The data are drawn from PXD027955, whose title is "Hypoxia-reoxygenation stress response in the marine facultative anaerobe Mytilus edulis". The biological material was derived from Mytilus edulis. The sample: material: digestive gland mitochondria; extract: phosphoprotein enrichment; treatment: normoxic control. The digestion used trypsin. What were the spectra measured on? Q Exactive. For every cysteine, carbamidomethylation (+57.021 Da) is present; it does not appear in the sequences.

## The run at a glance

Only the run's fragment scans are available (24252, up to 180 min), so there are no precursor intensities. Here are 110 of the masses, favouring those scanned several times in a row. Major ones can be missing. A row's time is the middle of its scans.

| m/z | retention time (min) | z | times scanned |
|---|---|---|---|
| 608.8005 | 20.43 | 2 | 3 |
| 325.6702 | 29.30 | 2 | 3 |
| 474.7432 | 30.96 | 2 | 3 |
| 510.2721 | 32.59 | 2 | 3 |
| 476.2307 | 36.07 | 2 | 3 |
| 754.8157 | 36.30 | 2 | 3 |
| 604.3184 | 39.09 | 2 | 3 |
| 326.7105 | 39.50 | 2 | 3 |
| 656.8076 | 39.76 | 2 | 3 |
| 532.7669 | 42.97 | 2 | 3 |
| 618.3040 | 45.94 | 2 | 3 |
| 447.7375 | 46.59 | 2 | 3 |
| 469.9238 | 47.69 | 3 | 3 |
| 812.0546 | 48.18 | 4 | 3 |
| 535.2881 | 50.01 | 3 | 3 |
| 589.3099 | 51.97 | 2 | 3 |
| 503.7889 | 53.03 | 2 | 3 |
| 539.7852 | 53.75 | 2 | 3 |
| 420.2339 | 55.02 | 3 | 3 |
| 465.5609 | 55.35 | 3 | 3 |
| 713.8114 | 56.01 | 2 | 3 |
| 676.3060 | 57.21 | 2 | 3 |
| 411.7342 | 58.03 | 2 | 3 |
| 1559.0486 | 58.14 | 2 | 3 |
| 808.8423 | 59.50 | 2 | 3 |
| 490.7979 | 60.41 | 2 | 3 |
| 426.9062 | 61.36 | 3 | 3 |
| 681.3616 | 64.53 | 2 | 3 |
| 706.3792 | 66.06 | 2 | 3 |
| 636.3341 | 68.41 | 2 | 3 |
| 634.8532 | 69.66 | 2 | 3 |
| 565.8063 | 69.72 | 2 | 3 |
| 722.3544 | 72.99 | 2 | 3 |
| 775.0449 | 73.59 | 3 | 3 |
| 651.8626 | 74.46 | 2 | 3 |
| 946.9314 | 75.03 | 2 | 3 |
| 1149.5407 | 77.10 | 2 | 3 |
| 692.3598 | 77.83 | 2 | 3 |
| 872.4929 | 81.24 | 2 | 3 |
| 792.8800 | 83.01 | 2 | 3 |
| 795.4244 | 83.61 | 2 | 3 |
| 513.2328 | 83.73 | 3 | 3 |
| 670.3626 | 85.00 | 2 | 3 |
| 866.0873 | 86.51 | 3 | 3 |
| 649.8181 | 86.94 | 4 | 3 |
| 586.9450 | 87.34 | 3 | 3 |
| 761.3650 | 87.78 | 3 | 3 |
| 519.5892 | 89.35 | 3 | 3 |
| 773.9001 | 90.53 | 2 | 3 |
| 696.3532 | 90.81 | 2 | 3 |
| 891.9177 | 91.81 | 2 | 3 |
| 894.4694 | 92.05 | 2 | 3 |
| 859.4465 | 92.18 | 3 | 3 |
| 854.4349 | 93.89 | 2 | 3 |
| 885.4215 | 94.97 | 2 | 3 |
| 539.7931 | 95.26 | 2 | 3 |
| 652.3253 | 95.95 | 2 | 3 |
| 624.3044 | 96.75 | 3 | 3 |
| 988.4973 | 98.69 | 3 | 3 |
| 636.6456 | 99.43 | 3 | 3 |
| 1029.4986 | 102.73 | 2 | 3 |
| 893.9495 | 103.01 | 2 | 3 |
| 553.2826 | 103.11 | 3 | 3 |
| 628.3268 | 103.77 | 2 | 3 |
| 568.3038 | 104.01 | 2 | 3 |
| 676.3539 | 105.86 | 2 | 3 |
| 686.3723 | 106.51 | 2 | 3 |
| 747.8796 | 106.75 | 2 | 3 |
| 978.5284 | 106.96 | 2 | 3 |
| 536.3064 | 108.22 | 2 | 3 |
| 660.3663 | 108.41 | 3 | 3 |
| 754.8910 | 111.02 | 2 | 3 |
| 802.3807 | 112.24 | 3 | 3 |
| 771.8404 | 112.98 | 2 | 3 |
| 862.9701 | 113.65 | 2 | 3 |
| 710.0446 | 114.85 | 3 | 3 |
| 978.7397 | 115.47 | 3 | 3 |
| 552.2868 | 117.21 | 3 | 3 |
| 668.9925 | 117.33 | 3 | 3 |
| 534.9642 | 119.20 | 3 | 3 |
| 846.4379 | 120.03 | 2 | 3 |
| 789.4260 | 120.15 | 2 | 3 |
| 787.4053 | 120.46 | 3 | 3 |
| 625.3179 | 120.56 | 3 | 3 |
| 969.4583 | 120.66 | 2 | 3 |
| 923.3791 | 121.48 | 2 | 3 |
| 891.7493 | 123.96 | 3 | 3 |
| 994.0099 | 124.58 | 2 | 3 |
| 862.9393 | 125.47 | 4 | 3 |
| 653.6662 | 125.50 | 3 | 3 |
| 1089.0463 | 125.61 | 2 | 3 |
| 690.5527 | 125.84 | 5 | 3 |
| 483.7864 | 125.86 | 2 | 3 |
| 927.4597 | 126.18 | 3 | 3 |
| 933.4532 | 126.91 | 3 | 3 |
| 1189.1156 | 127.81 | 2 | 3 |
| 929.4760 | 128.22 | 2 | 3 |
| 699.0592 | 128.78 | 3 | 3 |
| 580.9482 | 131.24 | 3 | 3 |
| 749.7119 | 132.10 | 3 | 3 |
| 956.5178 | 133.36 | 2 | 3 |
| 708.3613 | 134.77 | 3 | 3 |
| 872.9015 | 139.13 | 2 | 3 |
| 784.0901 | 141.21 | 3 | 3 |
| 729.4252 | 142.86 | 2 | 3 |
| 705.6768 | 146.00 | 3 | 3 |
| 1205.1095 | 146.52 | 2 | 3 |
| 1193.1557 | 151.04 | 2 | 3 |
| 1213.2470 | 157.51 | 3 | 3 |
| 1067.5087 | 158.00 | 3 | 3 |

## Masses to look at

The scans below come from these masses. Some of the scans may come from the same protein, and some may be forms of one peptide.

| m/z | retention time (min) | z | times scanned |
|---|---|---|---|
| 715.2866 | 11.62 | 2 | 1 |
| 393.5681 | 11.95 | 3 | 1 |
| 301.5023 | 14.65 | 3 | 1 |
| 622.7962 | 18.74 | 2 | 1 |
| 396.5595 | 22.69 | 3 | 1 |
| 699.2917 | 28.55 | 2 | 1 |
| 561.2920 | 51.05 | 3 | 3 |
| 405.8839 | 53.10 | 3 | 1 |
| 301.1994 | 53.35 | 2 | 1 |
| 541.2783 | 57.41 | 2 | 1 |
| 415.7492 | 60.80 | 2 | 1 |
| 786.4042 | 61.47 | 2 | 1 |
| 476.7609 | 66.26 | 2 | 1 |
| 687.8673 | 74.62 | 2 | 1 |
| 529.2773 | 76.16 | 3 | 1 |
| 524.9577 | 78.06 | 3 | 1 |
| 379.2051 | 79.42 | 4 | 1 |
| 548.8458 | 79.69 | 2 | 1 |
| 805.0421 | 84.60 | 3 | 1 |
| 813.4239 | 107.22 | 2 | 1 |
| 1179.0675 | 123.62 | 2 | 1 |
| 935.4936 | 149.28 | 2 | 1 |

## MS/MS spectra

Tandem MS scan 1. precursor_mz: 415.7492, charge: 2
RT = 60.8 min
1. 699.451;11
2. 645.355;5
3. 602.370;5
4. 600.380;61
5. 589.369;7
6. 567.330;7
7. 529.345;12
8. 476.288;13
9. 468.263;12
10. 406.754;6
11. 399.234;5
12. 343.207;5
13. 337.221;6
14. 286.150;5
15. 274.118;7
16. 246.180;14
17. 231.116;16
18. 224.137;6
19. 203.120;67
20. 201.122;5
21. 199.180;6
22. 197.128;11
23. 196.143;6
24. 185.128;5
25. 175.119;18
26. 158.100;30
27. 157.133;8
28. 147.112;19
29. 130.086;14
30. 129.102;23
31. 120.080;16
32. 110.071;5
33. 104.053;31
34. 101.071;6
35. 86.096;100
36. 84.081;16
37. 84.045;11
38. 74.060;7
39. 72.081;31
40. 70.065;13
Assignments: 175.119 is y1; 529.345 is y4; 600.380 is y5; 699.451 is y6; 231.116 is b2; 286.150 is y2-NH3; 399.234 is y3-NH3; 203.120 is a2; 157.133 is int(AL-CO); 185.128 is int(AL); 72.081 is imm. V; 84.045 is imm. Q-NH3; 86.096 is imm. L/I; 101.071 is imm. Q; 104.053 is imm. M
Candidate peptides:
1. MVALLQR	confident
Protein: CTNNB1 (MEDL_30816, A0A8S3S9Q1)

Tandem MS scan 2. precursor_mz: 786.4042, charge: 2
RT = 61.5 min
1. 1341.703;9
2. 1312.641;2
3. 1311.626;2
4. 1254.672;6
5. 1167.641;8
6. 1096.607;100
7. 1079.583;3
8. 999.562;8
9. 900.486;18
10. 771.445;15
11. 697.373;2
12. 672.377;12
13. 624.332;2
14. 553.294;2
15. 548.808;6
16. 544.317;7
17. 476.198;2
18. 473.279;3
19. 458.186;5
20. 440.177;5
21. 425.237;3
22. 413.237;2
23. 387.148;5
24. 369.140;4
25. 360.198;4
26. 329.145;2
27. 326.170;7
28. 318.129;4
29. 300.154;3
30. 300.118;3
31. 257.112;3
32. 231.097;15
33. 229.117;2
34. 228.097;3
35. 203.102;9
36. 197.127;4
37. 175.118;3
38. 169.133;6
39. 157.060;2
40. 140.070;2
Assignments: 175.118 is y1; 360.198 is y3; 473.279 is y4; 544.317 is y5; 672.377 is y6; 771.445 is y7; 900.486 is y8; 999.562 is y9; 1096.607 is y10; 548.808 is y10++; 1167.641 is y11; 1254.672 is y12; 1341.703 is y13; 231.097 is b2; 318.129 is b3; 476.198 is b5; 1079.583 is y10-NH3; 300.118 is b3-H2O; 387.148 is b4-H2O; 458.186 is b5-H2O; 203.102 is a2; 169.133 is int(PV-CO); 197.127 is int(PV); 229.117 is int(VE); 326.170 is int(PVE); 425.237 is int(PVEV); 553.294 is int(PVEVQ); 624.332 is int(PVEVQA)
Candidate peptides:
1. TESSAPVEVQAINAR	confident
Protein: glutamate-5-semialdehyde dehydrogenase (MEDL_37735, A0A8S3SSL5)

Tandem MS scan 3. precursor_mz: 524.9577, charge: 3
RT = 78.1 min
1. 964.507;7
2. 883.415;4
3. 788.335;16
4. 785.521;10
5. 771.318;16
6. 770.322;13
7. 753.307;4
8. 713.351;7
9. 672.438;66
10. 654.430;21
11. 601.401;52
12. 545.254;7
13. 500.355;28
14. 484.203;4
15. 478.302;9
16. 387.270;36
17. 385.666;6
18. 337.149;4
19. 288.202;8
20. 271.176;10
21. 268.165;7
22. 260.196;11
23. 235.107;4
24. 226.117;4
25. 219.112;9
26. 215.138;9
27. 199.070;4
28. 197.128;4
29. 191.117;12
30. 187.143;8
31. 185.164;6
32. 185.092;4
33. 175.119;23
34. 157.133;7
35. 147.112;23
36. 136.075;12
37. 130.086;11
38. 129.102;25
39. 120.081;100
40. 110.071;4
Assignments: 175.119 is y1; 288.202 is y2; 387.270 is y3; 500.355 is y4; 601.401 is y5; 672.438 is y6; 785.521 is y7; 788.335 is b7; 271.176 is y2-NH3; 654.430 is y6-H2O; 484.203 is b4-NH3; 770.322 is b7-H2O; 771.318 is b7-NH3; 385.666 is b7-H2O++; 883.415 is b8-H2O; 187.143 is int(TI-CO); 197.128 is int(TI-H2O); 215.138 is int(TI)
Candidate peptides:
1. QDKEESAIATIVIR	confident
Protein: T-complex protein 1 subunit theta (MEDL_22322, A0A8S3RFK0)

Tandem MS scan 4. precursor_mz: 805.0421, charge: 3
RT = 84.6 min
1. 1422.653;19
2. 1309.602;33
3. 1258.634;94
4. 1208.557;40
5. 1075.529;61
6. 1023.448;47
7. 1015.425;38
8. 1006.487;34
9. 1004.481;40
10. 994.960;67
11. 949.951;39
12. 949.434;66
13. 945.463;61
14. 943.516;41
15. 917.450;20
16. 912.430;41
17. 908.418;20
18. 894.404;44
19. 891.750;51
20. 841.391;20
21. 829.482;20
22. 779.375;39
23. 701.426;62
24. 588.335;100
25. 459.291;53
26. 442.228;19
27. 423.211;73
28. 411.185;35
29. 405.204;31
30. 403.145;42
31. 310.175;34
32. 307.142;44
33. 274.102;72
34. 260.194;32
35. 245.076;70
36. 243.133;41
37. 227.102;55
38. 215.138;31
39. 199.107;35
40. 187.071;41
Assignments: 260.194 is y2; 459.291 is y4; 588.335 is y5; 701.426 is y6; 829.482 is y7; 943.516 is y8; 1258.634 is y11; 949.434 is y16++; 274.102 is b3; 403.145 is b4; 917.450 is y16-CH4SO++; 442.228 is int(QIEA)
Candidate peptides:
1. SADELM(ox)NYSKGEENQIEAQIK	confident
Protein: T-complex protein 1 subunit theta (MEDL_22322, A0A8S3RFK0)
Apparently also in the isolation window: QLFHPEQLITGKEDAANNYAR (3+), giving 779.375 is y7; 894.404 is y8; 1023.448 is y9; 1208.557 is y11; 1309.602 is y12

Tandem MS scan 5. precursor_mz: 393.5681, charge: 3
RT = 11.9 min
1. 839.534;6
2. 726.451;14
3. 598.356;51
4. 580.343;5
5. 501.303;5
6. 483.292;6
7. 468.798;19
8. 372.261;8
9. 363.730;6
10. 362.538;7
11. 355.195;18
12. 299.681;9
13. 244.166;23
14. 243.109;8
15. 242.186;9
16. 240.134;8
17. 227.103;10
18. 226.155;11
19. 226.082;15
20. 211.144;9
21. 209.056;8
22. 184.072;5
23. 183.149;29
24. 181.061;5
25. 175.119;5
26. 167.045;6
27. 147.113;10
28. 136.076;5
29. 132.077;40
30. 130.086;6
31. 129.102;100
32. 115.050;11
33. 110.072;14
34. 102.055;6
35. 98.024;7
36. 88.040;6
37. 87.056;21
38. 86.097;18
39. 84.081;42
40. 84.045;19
Assignments: 147.113 is y1; 244.166 is y2; 372.261 is y3; 501.303 is y4; 598.356 is y5; 299.681 is y5++; 726.451 is y6; 363.730 is y6++; 839.534 is y7; 468.798 is y8++; 243.109 is b2; 129.102 is y1-H2O; 130.086 is y1-NH3; 226.155 is y2-H2O; 483.292 is y4-H2O; 580.343 is y5-H2O; 226.082 is b2-NH3; 87.056 is a1; 355.195 is int(KPE); 84.045 is imm. E-H2O; 84.081 is imm. K-NH3; 86.097 is imm. L/I; 102.055 is imm. E
Candidate peptides:
1. NQPLKPEKPK	confident
Protein: Ubiquitin domain-containing protein 1,Ubiquitin domain-containing protein 2 (MEDL_60501, A0A8S3V4E0)

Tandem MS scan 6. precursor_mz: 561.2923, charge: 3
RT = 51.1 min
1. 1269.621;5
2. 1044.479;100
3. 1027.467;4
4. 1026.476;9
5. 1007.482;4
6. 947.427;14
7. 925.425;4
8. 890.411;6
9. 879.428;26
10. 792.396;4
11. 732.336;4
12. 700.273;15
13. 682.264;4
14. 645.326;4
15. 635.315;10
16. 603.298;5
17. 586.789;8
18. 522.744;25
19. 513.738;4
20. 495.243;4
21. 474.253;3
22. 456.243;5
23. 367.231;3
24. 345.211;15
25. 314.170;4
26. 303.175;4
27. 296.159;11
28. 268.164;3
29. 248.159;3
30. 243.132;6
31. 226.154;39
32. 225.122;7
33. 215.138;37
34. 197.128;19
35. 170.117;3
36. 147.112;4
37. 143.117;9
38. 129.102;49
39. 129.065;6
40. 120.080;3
Assignments: -
Candidate peptides: no confident match

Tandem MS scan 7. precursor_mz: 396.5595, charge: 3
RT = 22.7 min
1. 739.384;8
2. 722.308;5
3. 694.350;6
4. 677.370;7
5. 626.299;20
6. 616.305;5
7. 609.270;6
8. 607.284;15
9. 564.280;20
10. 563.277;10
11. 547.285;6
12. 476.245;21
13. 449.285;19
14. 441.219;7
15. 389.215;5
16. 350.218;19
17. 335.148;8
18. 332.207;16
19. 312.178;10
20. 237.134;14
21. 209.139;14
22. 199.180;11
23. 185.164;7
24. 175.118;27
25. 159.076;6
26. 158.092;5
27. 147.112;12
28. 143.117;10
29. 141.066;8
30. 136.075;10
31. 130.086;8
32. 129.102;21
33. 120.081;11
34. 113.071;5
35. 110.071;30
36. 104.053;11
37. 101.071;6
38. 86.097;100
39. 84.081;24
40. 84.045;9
Assignments: 175.118 is y1; 312.178 is y2; 441.219 is y3; 626.299 is y5; 739.384 is y6; 237.134 is b2; 350.218 is b3; 449.285 is b4; 158.092 is y1-NH3; 609.270 is y5-NH3; 332.207 is b3-H2O; 209.139 is a2; 84.045 is imm. E-H2O; 86.097 is imm. L/I; 101.071 is imm. Q; 110.071 is imm. H
Candidate peptides:
1. HVLVIGQEHR	confident
Protein: Haloacid dehalogenase-like hydrolase domain-containing 5 (MEDL_65606, A0A8S3VKH6)

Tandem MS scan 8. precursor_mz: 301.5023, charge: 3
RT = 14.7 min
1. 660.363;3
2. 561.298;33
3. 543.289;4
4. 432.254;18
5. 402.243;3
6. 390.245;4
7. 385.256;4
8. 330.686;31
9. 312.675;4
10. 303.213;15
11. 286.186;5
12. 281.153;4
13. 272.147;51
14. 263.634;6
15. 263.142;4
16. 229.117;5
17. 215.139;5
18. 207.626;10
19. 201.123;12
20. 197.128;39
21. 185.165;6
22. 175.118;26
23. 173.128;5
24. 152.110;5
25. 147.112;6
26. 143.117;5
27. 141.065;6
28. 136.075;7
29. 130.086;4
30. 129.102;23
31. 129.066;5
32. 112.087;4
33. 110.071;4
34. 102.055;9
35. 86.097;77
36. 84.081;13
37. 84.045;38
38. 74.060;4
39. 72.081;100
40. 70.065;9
Assignments: 175.118 is y1; 303.213 is y2; 152.110 is y2++; 432.254 is y3; 561.298 is y4; 281.153 is y4++; 660.363 is y5; 330.686 is y5++; 286.186 is y2-NH3; 207.626 is y3-H2O++; 543.289 is y4-H2O; 272.147 is y4-H2O++; 102.055 is a1; 215.139 is a2; 201.123 is int(VE-CO); 229.117 is int(VE); 72.081 is imm. V; 84.045 is imm. E-H2O; 84.081 is imm. K-NH3; 86.097 is imm. L/I; 112.087 is imm. R-NH3
Candidate peptides:
1. ELVEEKR	leaning
2. ELVEERK	doubtful

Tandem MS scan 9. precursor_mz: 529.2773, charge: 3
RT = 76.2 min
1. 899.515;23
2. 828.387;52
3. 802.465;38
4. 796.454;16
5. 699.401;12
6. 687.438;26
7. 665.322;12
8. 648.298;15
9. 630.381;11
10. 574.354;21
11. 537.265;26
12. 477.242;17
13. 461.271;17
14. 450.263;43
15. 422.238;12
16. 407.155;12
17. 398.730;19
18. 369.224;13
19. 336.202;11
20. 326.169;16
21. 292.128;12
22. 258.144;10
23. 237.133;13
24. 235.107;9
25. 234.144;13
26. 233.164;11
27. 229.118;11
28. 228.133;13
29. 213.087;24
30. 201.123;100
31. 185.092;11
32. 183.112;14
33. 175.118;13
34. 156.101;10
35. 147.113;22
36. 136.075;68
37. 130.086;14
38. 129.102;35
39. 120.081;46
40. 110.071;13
Assignments: 147.113 is y1; 630.381 is y6; 237.133 is b2; 336.202 is b3; 129.102 is y1-H2O; 130.086 is y1-NH3; 201.123 is y2-NH3; 110.071 is imm. H; 120.081 is imm. F
Candidate peptides:
1. VHVTQEDFELAVAK	leaning
Protein: PSMC5 (MEDL_56152, A0A8S3UCN0), if the peptide is right

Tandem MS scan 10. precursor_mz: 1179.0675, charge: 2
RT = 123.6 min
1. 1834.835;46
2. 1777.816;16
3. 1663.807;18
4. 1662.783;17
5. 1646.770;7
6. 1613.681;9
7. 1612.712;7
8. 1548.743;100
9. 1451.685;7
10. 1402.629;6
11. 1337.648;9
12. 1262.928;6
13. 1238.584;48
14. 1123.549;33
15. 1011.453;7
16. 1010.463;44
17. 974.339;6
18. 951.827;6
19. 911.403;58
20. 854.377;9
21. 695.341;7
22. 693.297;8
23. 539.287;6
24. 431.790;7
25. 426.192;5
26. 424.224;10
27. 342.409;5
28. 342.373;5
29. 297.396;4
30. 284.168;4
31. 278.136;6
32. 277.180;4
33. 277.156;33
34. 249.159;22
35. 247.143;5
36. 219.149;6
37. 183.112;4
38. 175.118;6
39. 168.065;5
Assignments: 175.118 is y1; 854.377 is y6; 911.403 is y7; 1010.463 is y8; 1123.549 is y9; 1238.584 is y10; 1337.648 is y11; 1451.685 is y12; 1548.743 is y13; 1662.783 is y14; 1834.835 is y16; 277.156 is b2; 424.224 is b3; 695.341 is b6; 1663.807 is b15; 1777.816 is b16; 1646.770 is b15-NH3; 249.159 is a2; 219.149 is int(FV-CO); 247.143 is int(FV)
Candidate peptides:
1. LYFVGDNPNVDIVGCNLYER	confident
Protein: Haloacid dehalogenase-like hydrolase domain-containing 5 (MEDL_65606, A0A8S3VKH6)

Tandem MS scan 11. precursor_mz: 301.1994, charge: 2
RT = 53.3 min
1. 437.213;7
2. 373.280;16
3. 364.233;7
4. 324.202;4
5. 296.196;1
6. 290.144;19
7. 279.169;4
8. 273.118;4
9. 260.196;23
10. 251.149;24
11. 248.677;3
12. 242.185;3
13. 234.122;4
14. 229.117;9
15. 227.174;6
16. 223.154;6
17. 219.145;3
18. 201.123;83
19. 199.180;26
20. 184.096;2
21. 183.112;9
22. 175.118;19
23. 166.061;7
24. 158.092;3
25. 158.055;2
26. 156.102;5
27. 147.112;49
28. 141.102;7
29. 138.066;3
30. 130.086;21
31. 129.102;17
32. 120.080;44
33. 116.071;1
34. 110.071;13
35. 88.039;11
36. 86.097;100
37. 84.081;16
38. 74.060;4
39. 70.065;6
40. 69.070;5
Assignments: -
Candidate peptides: unidentified

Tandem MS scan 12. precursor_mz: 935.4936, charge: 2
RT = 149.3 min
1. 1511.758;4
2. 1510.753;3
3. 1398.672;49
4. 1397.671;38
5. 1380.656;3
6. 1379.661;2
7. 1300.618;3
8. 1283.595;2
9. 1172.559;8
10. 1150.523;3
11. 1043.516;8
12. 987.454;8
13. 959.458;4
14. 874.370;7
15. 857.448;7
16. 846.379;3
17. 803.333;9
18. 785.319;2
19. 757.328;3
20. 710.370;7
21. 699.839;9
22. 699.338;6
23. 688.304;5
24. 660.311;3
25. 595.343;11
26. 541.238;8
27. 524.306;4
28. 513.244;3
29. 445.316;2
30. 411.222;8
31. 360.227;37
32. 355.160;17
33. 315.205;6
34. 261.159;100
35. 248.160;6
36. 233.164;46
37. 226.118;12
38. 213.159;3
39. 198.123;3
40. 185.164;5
Assignments: 261.159 is y2; 360.227 is y3; 1300.618 is b11; 1397.671 is b12; 699.338 is b12++; 1510.753 is b13; 1283.595 is b11-NH3; 1379.661 is b12-H2O; 1380.656 is b12-NH3; 185.164 is int(LV-CO); 213.159 is int(LV); 699.839 is b12++ M+1; 1398.672 is b12 M+1; 1511.758 is b13 M+1
Candidate peptides:
1. KCDNVQAIEEIPLVNK	fairly confident
Protein: TRIM56 (MEDL_8033, A0A8S3QBT2)

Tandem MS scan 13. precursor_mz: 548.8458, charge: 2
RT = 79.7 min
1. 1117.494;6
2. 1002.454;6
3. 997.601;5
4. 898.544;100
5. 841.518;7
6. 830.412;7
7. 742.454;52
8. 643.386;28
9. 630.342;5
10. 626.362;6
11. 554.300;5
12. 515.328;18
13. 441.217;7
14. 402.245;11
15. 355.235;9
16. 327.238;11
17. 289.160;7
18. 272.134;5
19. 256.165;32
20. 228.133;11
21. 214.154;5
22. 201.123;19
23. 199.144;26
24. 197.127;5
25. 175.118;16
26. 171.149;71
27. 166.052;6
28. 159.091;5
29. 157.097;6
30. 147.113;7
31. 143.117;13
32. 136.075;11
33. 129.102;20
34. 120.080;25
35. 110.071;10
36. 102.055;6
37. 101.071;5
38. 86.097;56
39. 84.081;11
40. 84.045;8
Assignments: 175.118 is y1; 289.160 is y2; 402.245 is y3; 515.328 is y4; 643.386 is y5; 742.454 is y6; 841.518 is y7; 898.544 is y8; 199.144 is b2; 256.165 is b3; 355.235 is b4; 272.134 is y2-NH3; 626.362 is y5-NH3; 171.149 is a2; 327.238 is a4; 129.102 is int(VG-CO); 157.097 is int(VG); 228.133 is int(VQ); 84.045 is imm. Q-NH3; 86.097 is imm. L/I; 101.071 is imm. Q
Candidate peptides:
1. VVGVVQLINR	confident
Protein: Phosphodiesterase (MEDL_56174, A0A8S3UDW2)

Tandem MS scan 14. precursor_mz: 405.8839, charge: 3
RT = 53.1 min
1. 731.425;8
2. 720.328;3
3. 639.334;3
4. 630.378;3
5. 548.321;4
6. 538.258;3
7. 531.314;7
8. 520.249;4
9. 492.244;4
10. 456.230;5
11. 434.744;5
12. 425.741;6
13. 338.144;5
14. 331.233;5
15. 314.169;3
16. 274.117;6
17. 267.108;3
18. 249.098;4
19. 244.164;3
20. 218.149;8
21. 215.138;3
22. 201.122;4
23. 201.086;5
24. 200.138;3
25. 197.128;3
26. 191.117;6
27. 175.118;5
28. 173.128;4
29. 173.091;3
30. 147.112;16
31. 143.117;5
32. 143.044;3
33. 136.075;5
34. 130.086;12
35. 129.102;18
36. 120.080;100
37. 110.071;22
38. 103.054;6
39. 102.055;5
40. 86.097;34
Assignments: 147.112 is y1; 218.149 is y2; 331.233 is y3; 531.314 is y5; 630.378 is y6; 731.425 is y7; 434.744 is y8++; 129.102 is y1-H2O; 130.086 is y1-NH3; 200.138 is y2-H2O; 201.122 is y2-NH3; 425.741 is y8-H2O++; 191.117 is a2; 173.091 is int(AE-CO); 201.086 is int(AE); 249.098 is int(EH-H2O); 267.108 is int(EH); 314.169 is int(AEL); 338.144 is int(AEH); 86.097 is imm. L/I; 102.055 is imm. E; 110.071 is imm. H; 120.080 is imm. F
Candidate peptides:
1. FAEHTVAELAK	confident
Protein: Haloacid dehalogenase-like hydrolase domain-containing 5 (MEDL_65606, A0A8S3VKH6)

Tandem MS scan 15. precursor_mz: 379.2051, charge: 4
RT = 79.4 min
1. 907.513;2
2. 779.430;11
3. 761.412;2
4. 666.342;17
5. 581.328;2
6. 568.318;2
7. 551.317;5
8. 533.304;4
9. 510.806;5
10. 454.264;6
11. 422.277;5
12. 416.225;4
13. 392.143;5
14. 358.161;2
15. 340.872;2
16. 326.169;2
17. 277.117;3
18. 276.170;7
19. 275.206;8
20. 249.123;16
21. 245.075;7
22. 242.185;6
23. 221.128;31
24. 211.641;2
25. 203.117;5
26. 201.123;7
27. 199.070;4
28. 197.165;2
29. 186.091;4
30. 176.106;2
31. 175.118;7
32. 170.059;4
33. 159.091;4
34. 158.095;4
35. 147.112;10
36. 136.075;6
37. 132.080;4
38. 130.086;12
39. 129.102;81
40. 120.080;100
Assignments: 147.112 is y1; 275.206 is y2; 422.277 is y3; 211.641 is y3++; 551.317 is y4; 666.342 is y5; 779.430 is y6; 907.513 is y7; 454.264 is y7++; 510.806 is y8++; 340.872 is y8+++; 568.318 is y9++; 249.123 is b2; 129.102 is y1-H2O; 130.086 is y1-NH3; 533.304 is y4-H2O; 761.412 is y6-H2O; 221.128 is a2; 242.185 is int(LK); 245.075 is int(ED); 276.170 is int(FK); 277.117 is int(FE); 358.161 is int(EDL); 392.143 is int(FED); 120.080 is imm. F
Candidate peptides:
1. TFEDLKIDEFKK picked at isotope +1	confident
Protein: 3-dehydrosphinganine reductase (MEDL_9313, A0A8S3QGA2)

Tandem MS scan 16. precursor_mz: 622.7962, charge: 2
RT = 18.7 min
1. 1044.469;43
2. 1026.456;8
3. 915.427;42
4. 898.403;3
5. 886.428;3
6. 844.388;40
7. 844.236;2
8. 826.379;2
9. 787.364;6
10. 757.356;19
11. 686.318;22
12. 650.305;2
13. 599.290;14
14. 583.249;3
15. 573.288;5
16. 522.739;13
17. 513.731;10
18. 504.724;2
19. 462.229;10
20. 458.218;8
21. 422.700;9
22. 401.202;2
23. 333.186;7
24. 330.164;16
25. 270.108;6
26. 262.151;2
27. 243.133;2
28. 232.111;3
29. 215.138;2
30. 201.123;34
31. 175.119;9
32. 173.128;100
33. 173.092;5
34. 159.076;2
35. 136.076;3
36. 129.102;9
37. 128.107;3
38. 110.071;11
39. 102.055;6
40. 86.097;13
Assignments: 175.119 is y1; 262.151 is y2; 333.186 is y3; 462.229 is y4; 599.290 is y5; 686.318 is y6; 757.356 is y7; 844.388 is y8; 422.700 is y8++; 915.427 is y9; 458.218 is y9++; 1044.469 is y10; 522.739 is y10++; 201.123 is b2; 330.164 is b3; 401.202 is b4; 826.379 is y8-H2O; 898.403 is y9-NH3; 1026.456 is y10-H2O; 513.731 is y10-H2O++; 173.128 is a2; 159.076 is int(AS); 215.138 is int(IE-CO); 243.133 is int(IE); 86.097 is imm. L/I; 102.055 is imm. E; 110.071 is imm. H
Candidate peptides:
1. SIEASASHEASR	confident
Protein: Major vault protein (MEDL_12087, A0A8S3QQT6)

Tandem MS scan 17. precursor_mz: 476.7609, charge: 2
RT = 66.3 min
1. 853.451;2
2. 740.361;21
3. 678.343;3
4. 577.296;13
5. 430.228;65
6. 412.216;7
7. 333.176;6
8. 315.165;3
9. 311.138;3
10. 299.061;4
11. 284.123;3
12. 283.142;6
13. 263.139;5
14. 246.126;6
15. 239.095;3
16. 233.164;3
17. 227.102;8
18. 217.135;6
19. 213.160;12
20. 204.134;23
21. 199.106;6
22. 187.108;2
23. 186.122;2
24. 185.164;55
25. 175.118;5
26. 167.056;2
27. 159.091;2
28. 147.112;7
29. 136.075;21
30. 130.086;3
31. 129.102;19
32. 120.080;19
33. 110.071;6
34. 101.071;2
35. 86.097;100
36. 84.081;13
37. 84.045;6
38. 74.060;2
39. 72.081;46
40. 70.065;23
Assignments: 147.112 is y1; 204.134 is y2; 333.176 is y3; 430.228 is y4; 577.296 is y5; 740.361 is y6; 853.451 is y7; 213.160 is b2; 129.102 is y1-H2O; 130.086 is y1-NH3; 186.122 is y2-H2O; 187.108 is y2-NH3; 315.165 is y3-H2O; 412.216 is y4-H2O; 185.164 is a2; 199.106 is int(PE-CO); 227.102 is int(PE); 283.142 is int(YF-CO); 284.123 is int(PEG); 311.138 is int(YF); 70.065 is imm. P; 72.081 is imm. V; 84.045 is imm. E-H2O; 84.081 is imm. K-NH3; 86.097 is imm. L/I; 120.080 is imm. F; 136.075 is imm. Y
Candidate peptides:
1. VIYFPEGK	confident
Protein: NOMO fifth transthyretin-like domain-containing protein (MEDL_7941, A0A8S3QCE9)

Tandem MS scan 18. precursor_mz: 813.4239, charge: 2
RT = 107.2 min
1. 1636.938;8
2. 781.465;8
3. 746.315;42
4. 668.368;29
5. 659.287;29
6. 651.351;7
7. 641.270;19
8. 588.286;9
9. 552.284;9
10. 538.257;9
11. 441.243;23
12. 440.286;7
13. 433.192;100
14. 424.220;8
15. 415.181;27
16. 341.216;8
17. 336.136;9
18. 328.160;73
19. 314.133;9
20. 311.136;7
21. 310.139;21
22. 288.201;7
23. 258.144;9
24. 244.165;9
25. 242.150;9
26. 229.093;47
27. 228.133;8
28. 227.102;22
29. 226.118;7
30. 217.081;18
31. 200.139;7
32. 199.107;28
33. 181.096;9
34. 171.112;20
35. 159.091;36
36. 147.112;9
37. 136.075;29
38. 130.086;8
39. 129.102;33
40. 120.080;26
Assignments: 336.136 is y3; 433.192 is y4; 659.287 is y6; 746.315 is y7; 229.093 is b2; 328.160 is b3; 441.243 is b4; 668.368 is b6; 781.465 is b7; 217.081 is y2-H2O; 415.181 is y4-H2O; 641.270 is y6-H2O; 311.136 is b3-NH3; 424.220 is b4-NH3; 552.284 is b5-NH3; 651.351 is b6-NH3; 171.112 is int(PT-CO); 181.096 is int(PT-H2O); 199.107 is int(PT); 200.139 is int(QV-CO); 227.102 is int(PE); 228.133 is int(QV); 242.150 is int(IQ); 314.133 is int(SPE); 341.216 is int(VIQ); 440.286 is int(VIQV)
Candidate peptides:
1. NNVIQVIVSPEPTES	confident
Protein: Ubiquitin domain-containing protein 1,Ubiquitin domain-containing protein 2 (MEDL_60501, A0A8S3V4E0)

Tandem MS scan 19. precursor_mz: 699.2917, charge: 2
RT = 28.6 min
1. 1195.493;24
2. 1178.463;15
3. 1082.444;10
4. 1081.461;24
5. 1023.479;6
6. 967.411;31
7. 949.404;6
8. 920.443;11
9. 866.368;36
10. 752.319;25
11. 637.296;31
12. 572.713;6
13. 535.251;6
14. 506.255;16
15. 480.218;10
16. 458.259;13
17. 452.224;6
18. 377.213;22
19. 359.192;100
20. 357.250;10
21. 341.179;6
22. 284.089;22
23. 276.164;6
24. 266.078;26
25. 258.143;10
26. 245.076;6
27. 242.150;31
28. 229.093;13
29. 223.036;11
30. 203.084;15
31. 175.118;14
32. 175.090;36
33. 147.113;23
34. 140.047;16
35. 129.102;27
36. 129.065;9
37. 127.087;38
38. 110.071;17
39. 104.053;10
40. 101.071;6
Assignments: 175.118 is y1; 276.164 is y2; 377.213 is y3; 506.255 is y4; 637.296 is y5; 752.319 is y6; 866.368 is y7; 967.411 is y8; 1081.461 is y9; 1195.493 is y10; 203.084 is b2; 949.404 is y8-H2O; 1178.463 is y10-NH3; 175.090 is a2; 229.093 is int(NN); 104.053 is imm. M
Candidate peptides:
1. AMNNTNDMETTR	confident
Protein: CTNNB1 (MEDL_30816, A0A8S3S9Q1)

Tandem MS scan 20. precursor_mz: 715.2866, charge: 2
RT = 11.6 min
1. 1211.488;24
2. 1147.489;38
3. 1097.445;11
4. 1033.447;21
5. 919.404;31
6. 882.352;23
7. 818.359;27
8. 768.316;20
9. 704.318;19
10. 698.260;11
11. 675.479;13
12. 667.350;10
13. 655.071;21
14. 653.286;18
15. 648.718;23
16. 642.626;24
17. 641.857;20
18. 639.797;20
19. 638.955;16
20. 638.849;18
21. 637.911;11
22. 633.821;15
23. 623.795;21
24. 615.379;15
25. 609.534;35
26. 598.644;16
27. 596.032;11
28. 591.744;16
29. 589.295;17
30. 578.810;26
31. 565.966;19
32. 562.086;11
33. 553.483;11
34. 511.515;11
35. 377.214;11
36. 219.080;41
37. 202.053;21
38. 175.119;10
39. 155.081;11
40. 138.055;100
Assignments: 175.119 is y1; 377.214 is y3; 653.286 is y5; 768.316 is y6; 882.352 is y7; 1097.445 is y9; 1211.488 is y10; 219.080 is b2; 704.318 is y6-CH4SO; 818.359 is y7-CH4SO; 919.404 is y8-CH4SO; 1033.447 is y9-CH4SO; 1147.489 is y10-CH4SO; 155.081 is b2-CH4SO
Candidate peptides:
1. AM(ox)NNTNDM(ox)ETTR	confident
Protein: CTNNB1 (MEDL_30816, A0A8S3S9Q1)

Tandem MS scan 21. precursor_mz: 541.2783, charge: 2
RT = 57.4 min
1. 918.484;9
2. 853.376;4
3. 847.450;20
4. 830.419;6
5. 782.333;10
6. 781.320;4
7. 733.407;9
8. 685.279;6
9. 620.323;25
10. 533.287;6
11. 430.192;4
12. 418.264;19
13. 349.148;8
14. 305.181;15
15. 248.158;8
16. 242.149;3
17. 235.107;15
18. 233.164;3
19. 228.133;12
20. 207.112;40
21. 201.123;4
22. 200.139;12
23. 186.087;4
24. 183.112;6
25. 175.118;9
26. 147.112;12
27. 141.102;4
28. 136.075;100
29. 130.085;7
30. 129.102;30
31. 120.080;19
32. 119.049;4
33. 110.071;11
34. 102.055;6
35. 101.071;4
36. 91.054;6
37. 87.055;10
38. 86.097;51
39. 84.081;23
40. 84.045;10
Assignments: 147.112 is y1; 248.158 is y2; 305.181 is y3; 418.264 is y4; 533.287 is y5; 620.323 is y6; 733.407 is y7; 847.450 is y8; 918.484 is y9; 235.107 is b2; 349.148 is b3; 129.102 is y1-H2O; 130.085 is y1-NH3; 830.419 is y8-NH3; 207.112 is a2; 183.112 is int(IS-H2O); 186.087 is int(AN); 200.139 is int(NI-CO); 201.123 is int(IS); 228.133 is int(NI); 430.192 is int(NISD); 84.081 is imm. K-NH3; 86.097 is imm. L/I; 87.055 is imm. N; 136.075 is imm. Y
Candidate peptides:
1. YANISDIGTK	confident
Protein: DNAH (MEDL_44678, A0A8S3TE41)

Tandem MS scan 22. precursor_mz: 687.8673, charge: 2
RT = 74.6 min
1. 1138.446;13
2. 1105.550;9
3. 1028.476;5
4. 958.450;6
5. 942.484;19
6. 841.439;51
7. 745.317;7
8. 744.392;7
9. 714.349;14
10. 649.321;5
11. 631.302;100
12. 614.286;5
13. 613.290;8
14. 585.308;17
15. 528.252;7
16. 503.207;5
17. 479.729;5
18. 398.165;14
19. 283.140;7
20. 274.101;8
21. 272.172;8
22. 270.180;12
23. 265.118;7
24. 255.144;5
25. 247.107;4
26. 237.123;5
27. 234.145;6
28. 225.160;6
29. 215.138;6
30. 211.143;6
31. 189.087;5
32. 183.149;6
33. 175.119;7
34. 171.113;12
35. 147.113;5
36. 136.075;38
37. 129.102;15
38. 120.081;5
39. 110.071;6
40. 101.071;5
Assignments: 147.113 is y1; 234.145 is y2; 631.302 is y6; 744.392 is y7; 841.439 is y8; 942.484 is y9; 1105.550 is y10; 171.113 is b2; 270.180 is b3; 129.102 is y1-H2O; 613.290 is y6-H2O; 183.149 is int(PL-CO); 211.143 is int(PL); 237.123 is int(YT-CO); 247.107 is int(YT-H2O); 265.118 is int(YT); 283.140 is int(PGQ); 398.165 is int(PGQD); 101.071 is imm. Q; 136.075 is imm. Y
Candidate peptides:
1. LGVYTPLPGQDSK	confident
Protein: Phosphodiesterase (MEDL_56174, A0A8S3UDW2)

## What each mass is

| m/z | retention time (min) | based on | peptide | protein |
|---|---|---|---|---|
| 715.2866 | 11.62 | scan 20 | AM(ox)NNTNDM(ox)ETTR | CTNNB1 (A0A8S3S9Q1) |
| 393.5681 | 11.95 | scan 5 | NQPLKPEKPK | Ubiquitin domain-containing protein 1,Ubiquitin domain-containing protein 2 (A0A8S3V4E0) |
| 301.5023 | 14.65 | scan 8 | ELVEEKR (uncertain) | - |
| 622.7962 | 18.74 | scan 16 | SIEASASHEASR | Major vault protein (A0A8S3QQT6) |
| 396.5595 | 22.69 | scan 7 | HVLVIGQEHR | Haloacid dehalogenase-like hydrolase domain-containing 5 (A0A8S3VKH6) |
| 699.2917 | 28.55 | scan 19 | AMNNTNDMETTR | CTNNB1 (A0A8S3S9Q1) |
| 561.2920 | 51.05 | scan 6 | unlabelled | - |
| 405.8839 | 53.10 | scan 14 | FAEHTVAELAK | Haloacid dehalogenase-like hydrolase domain-containing 5 (A0A8S3VKH6) |
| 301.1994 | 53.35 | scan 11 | unlabelled | - |
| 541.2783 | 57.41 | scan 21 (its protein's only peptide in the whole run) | YANISDIGTK | DNAH (A0A8S3TE41) (rests on one peptide) |
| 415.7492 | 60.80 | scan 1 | MVALLQR | CTNNB1 (A0A8S3S9Q1) |
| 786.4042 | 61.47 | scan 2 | TESSAPVEVQAINAR | glutamate-5-semialdehyde dehydrogenase (A0A8S3SSL5) |
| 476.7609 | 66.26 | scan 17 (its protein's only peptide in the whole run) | VIYFPEGK | NOMO fifth transthyretin-like domain-containing protein (A0A8S3QCE9) (rests on one peptide) |
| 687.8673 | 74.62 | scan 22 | LGVYTPLPGQDSK | Phosphodiesterase (A0A8S3UDW2) |
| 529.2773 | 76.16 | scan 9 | VHVTQEDFELAVAK (uncertain) | PSMC5 (A0A8S3UCN0), if the peptide is right |
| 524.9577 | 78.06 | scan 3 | QDKEESAIATIVIR | T-complex protein 1 subunit theta (A0A8S3RFK0) |
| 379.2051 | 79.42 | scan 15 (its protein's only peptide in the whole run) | TFEDLKIDEFKK picked at isotope +1 | 3-dehydrosphinganine reductase (A0A8S3QGA2) (rests on one peptide) |
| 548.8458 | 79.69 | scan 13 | VVGVVQLINR | Phosphodiesterase (A0A8S3UDW2) |
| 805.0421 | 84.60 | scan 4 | SADELM(ox)NYSKGEENQIEAQIK | T-complex protein 1 subunit theta (A0A8S3RFK0) |
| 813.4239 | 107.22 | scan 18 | NNVIQVIVSPEPTES | Ubiquitin domain-containing protein 1,Ubiquitin domain-containing protein 2 (A0A8S3V4E0) |
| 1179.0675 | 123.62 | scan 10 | LYFVGDNPNVDIVGCNLYER | Haloacid dehalogenase-like hydrolase domain-containing 5 (A0A8S3VKH6) |
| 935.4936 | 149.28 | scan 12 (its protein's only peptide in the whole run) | KCDNVQAIEEIPLVNK | TRIM56 (A0A8S3QBT2) (rests on one peptide) |

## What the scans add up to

- Scans 1, 19 and 20: 2 peptides of CTNNB1 (MEDL_30816, A0A8S3S9Q1). These scans cover residues 82-93 and 163-169 of its 686 residues.
- Scans 3 and 4: 2 peptides of T-complex protein 1 subunit theta (MEDL_22322, A0A8S3RFK0). These scans cover residues 246-266 and 350-363 of its 529 residues.
- Scans 5 and 18: 2 peptides of Ubiquitin domain-containing protein 1,Ubiquitin domain-containing protein 2 (MEDL_60501, A0A8S3V4E0). These scans cover residues 28-37 and 214-228 of its 228 residues.
- Scans 7, 10 and 14: 3 peptides of Haloacid dehalogenase-like hydrolase domain-containing 5 (MEDL_65606, A0A8S3VKH6). These scans cover residues 124-133, 282-292 and 303-322 of its 429 residues.
- Scans 13 and 22: 2 peptides of Phosphodiesterase (MEDL_56174, A0A8S3UDW2). These scans cover residues 29-41 and 410-419 of its 806 residues.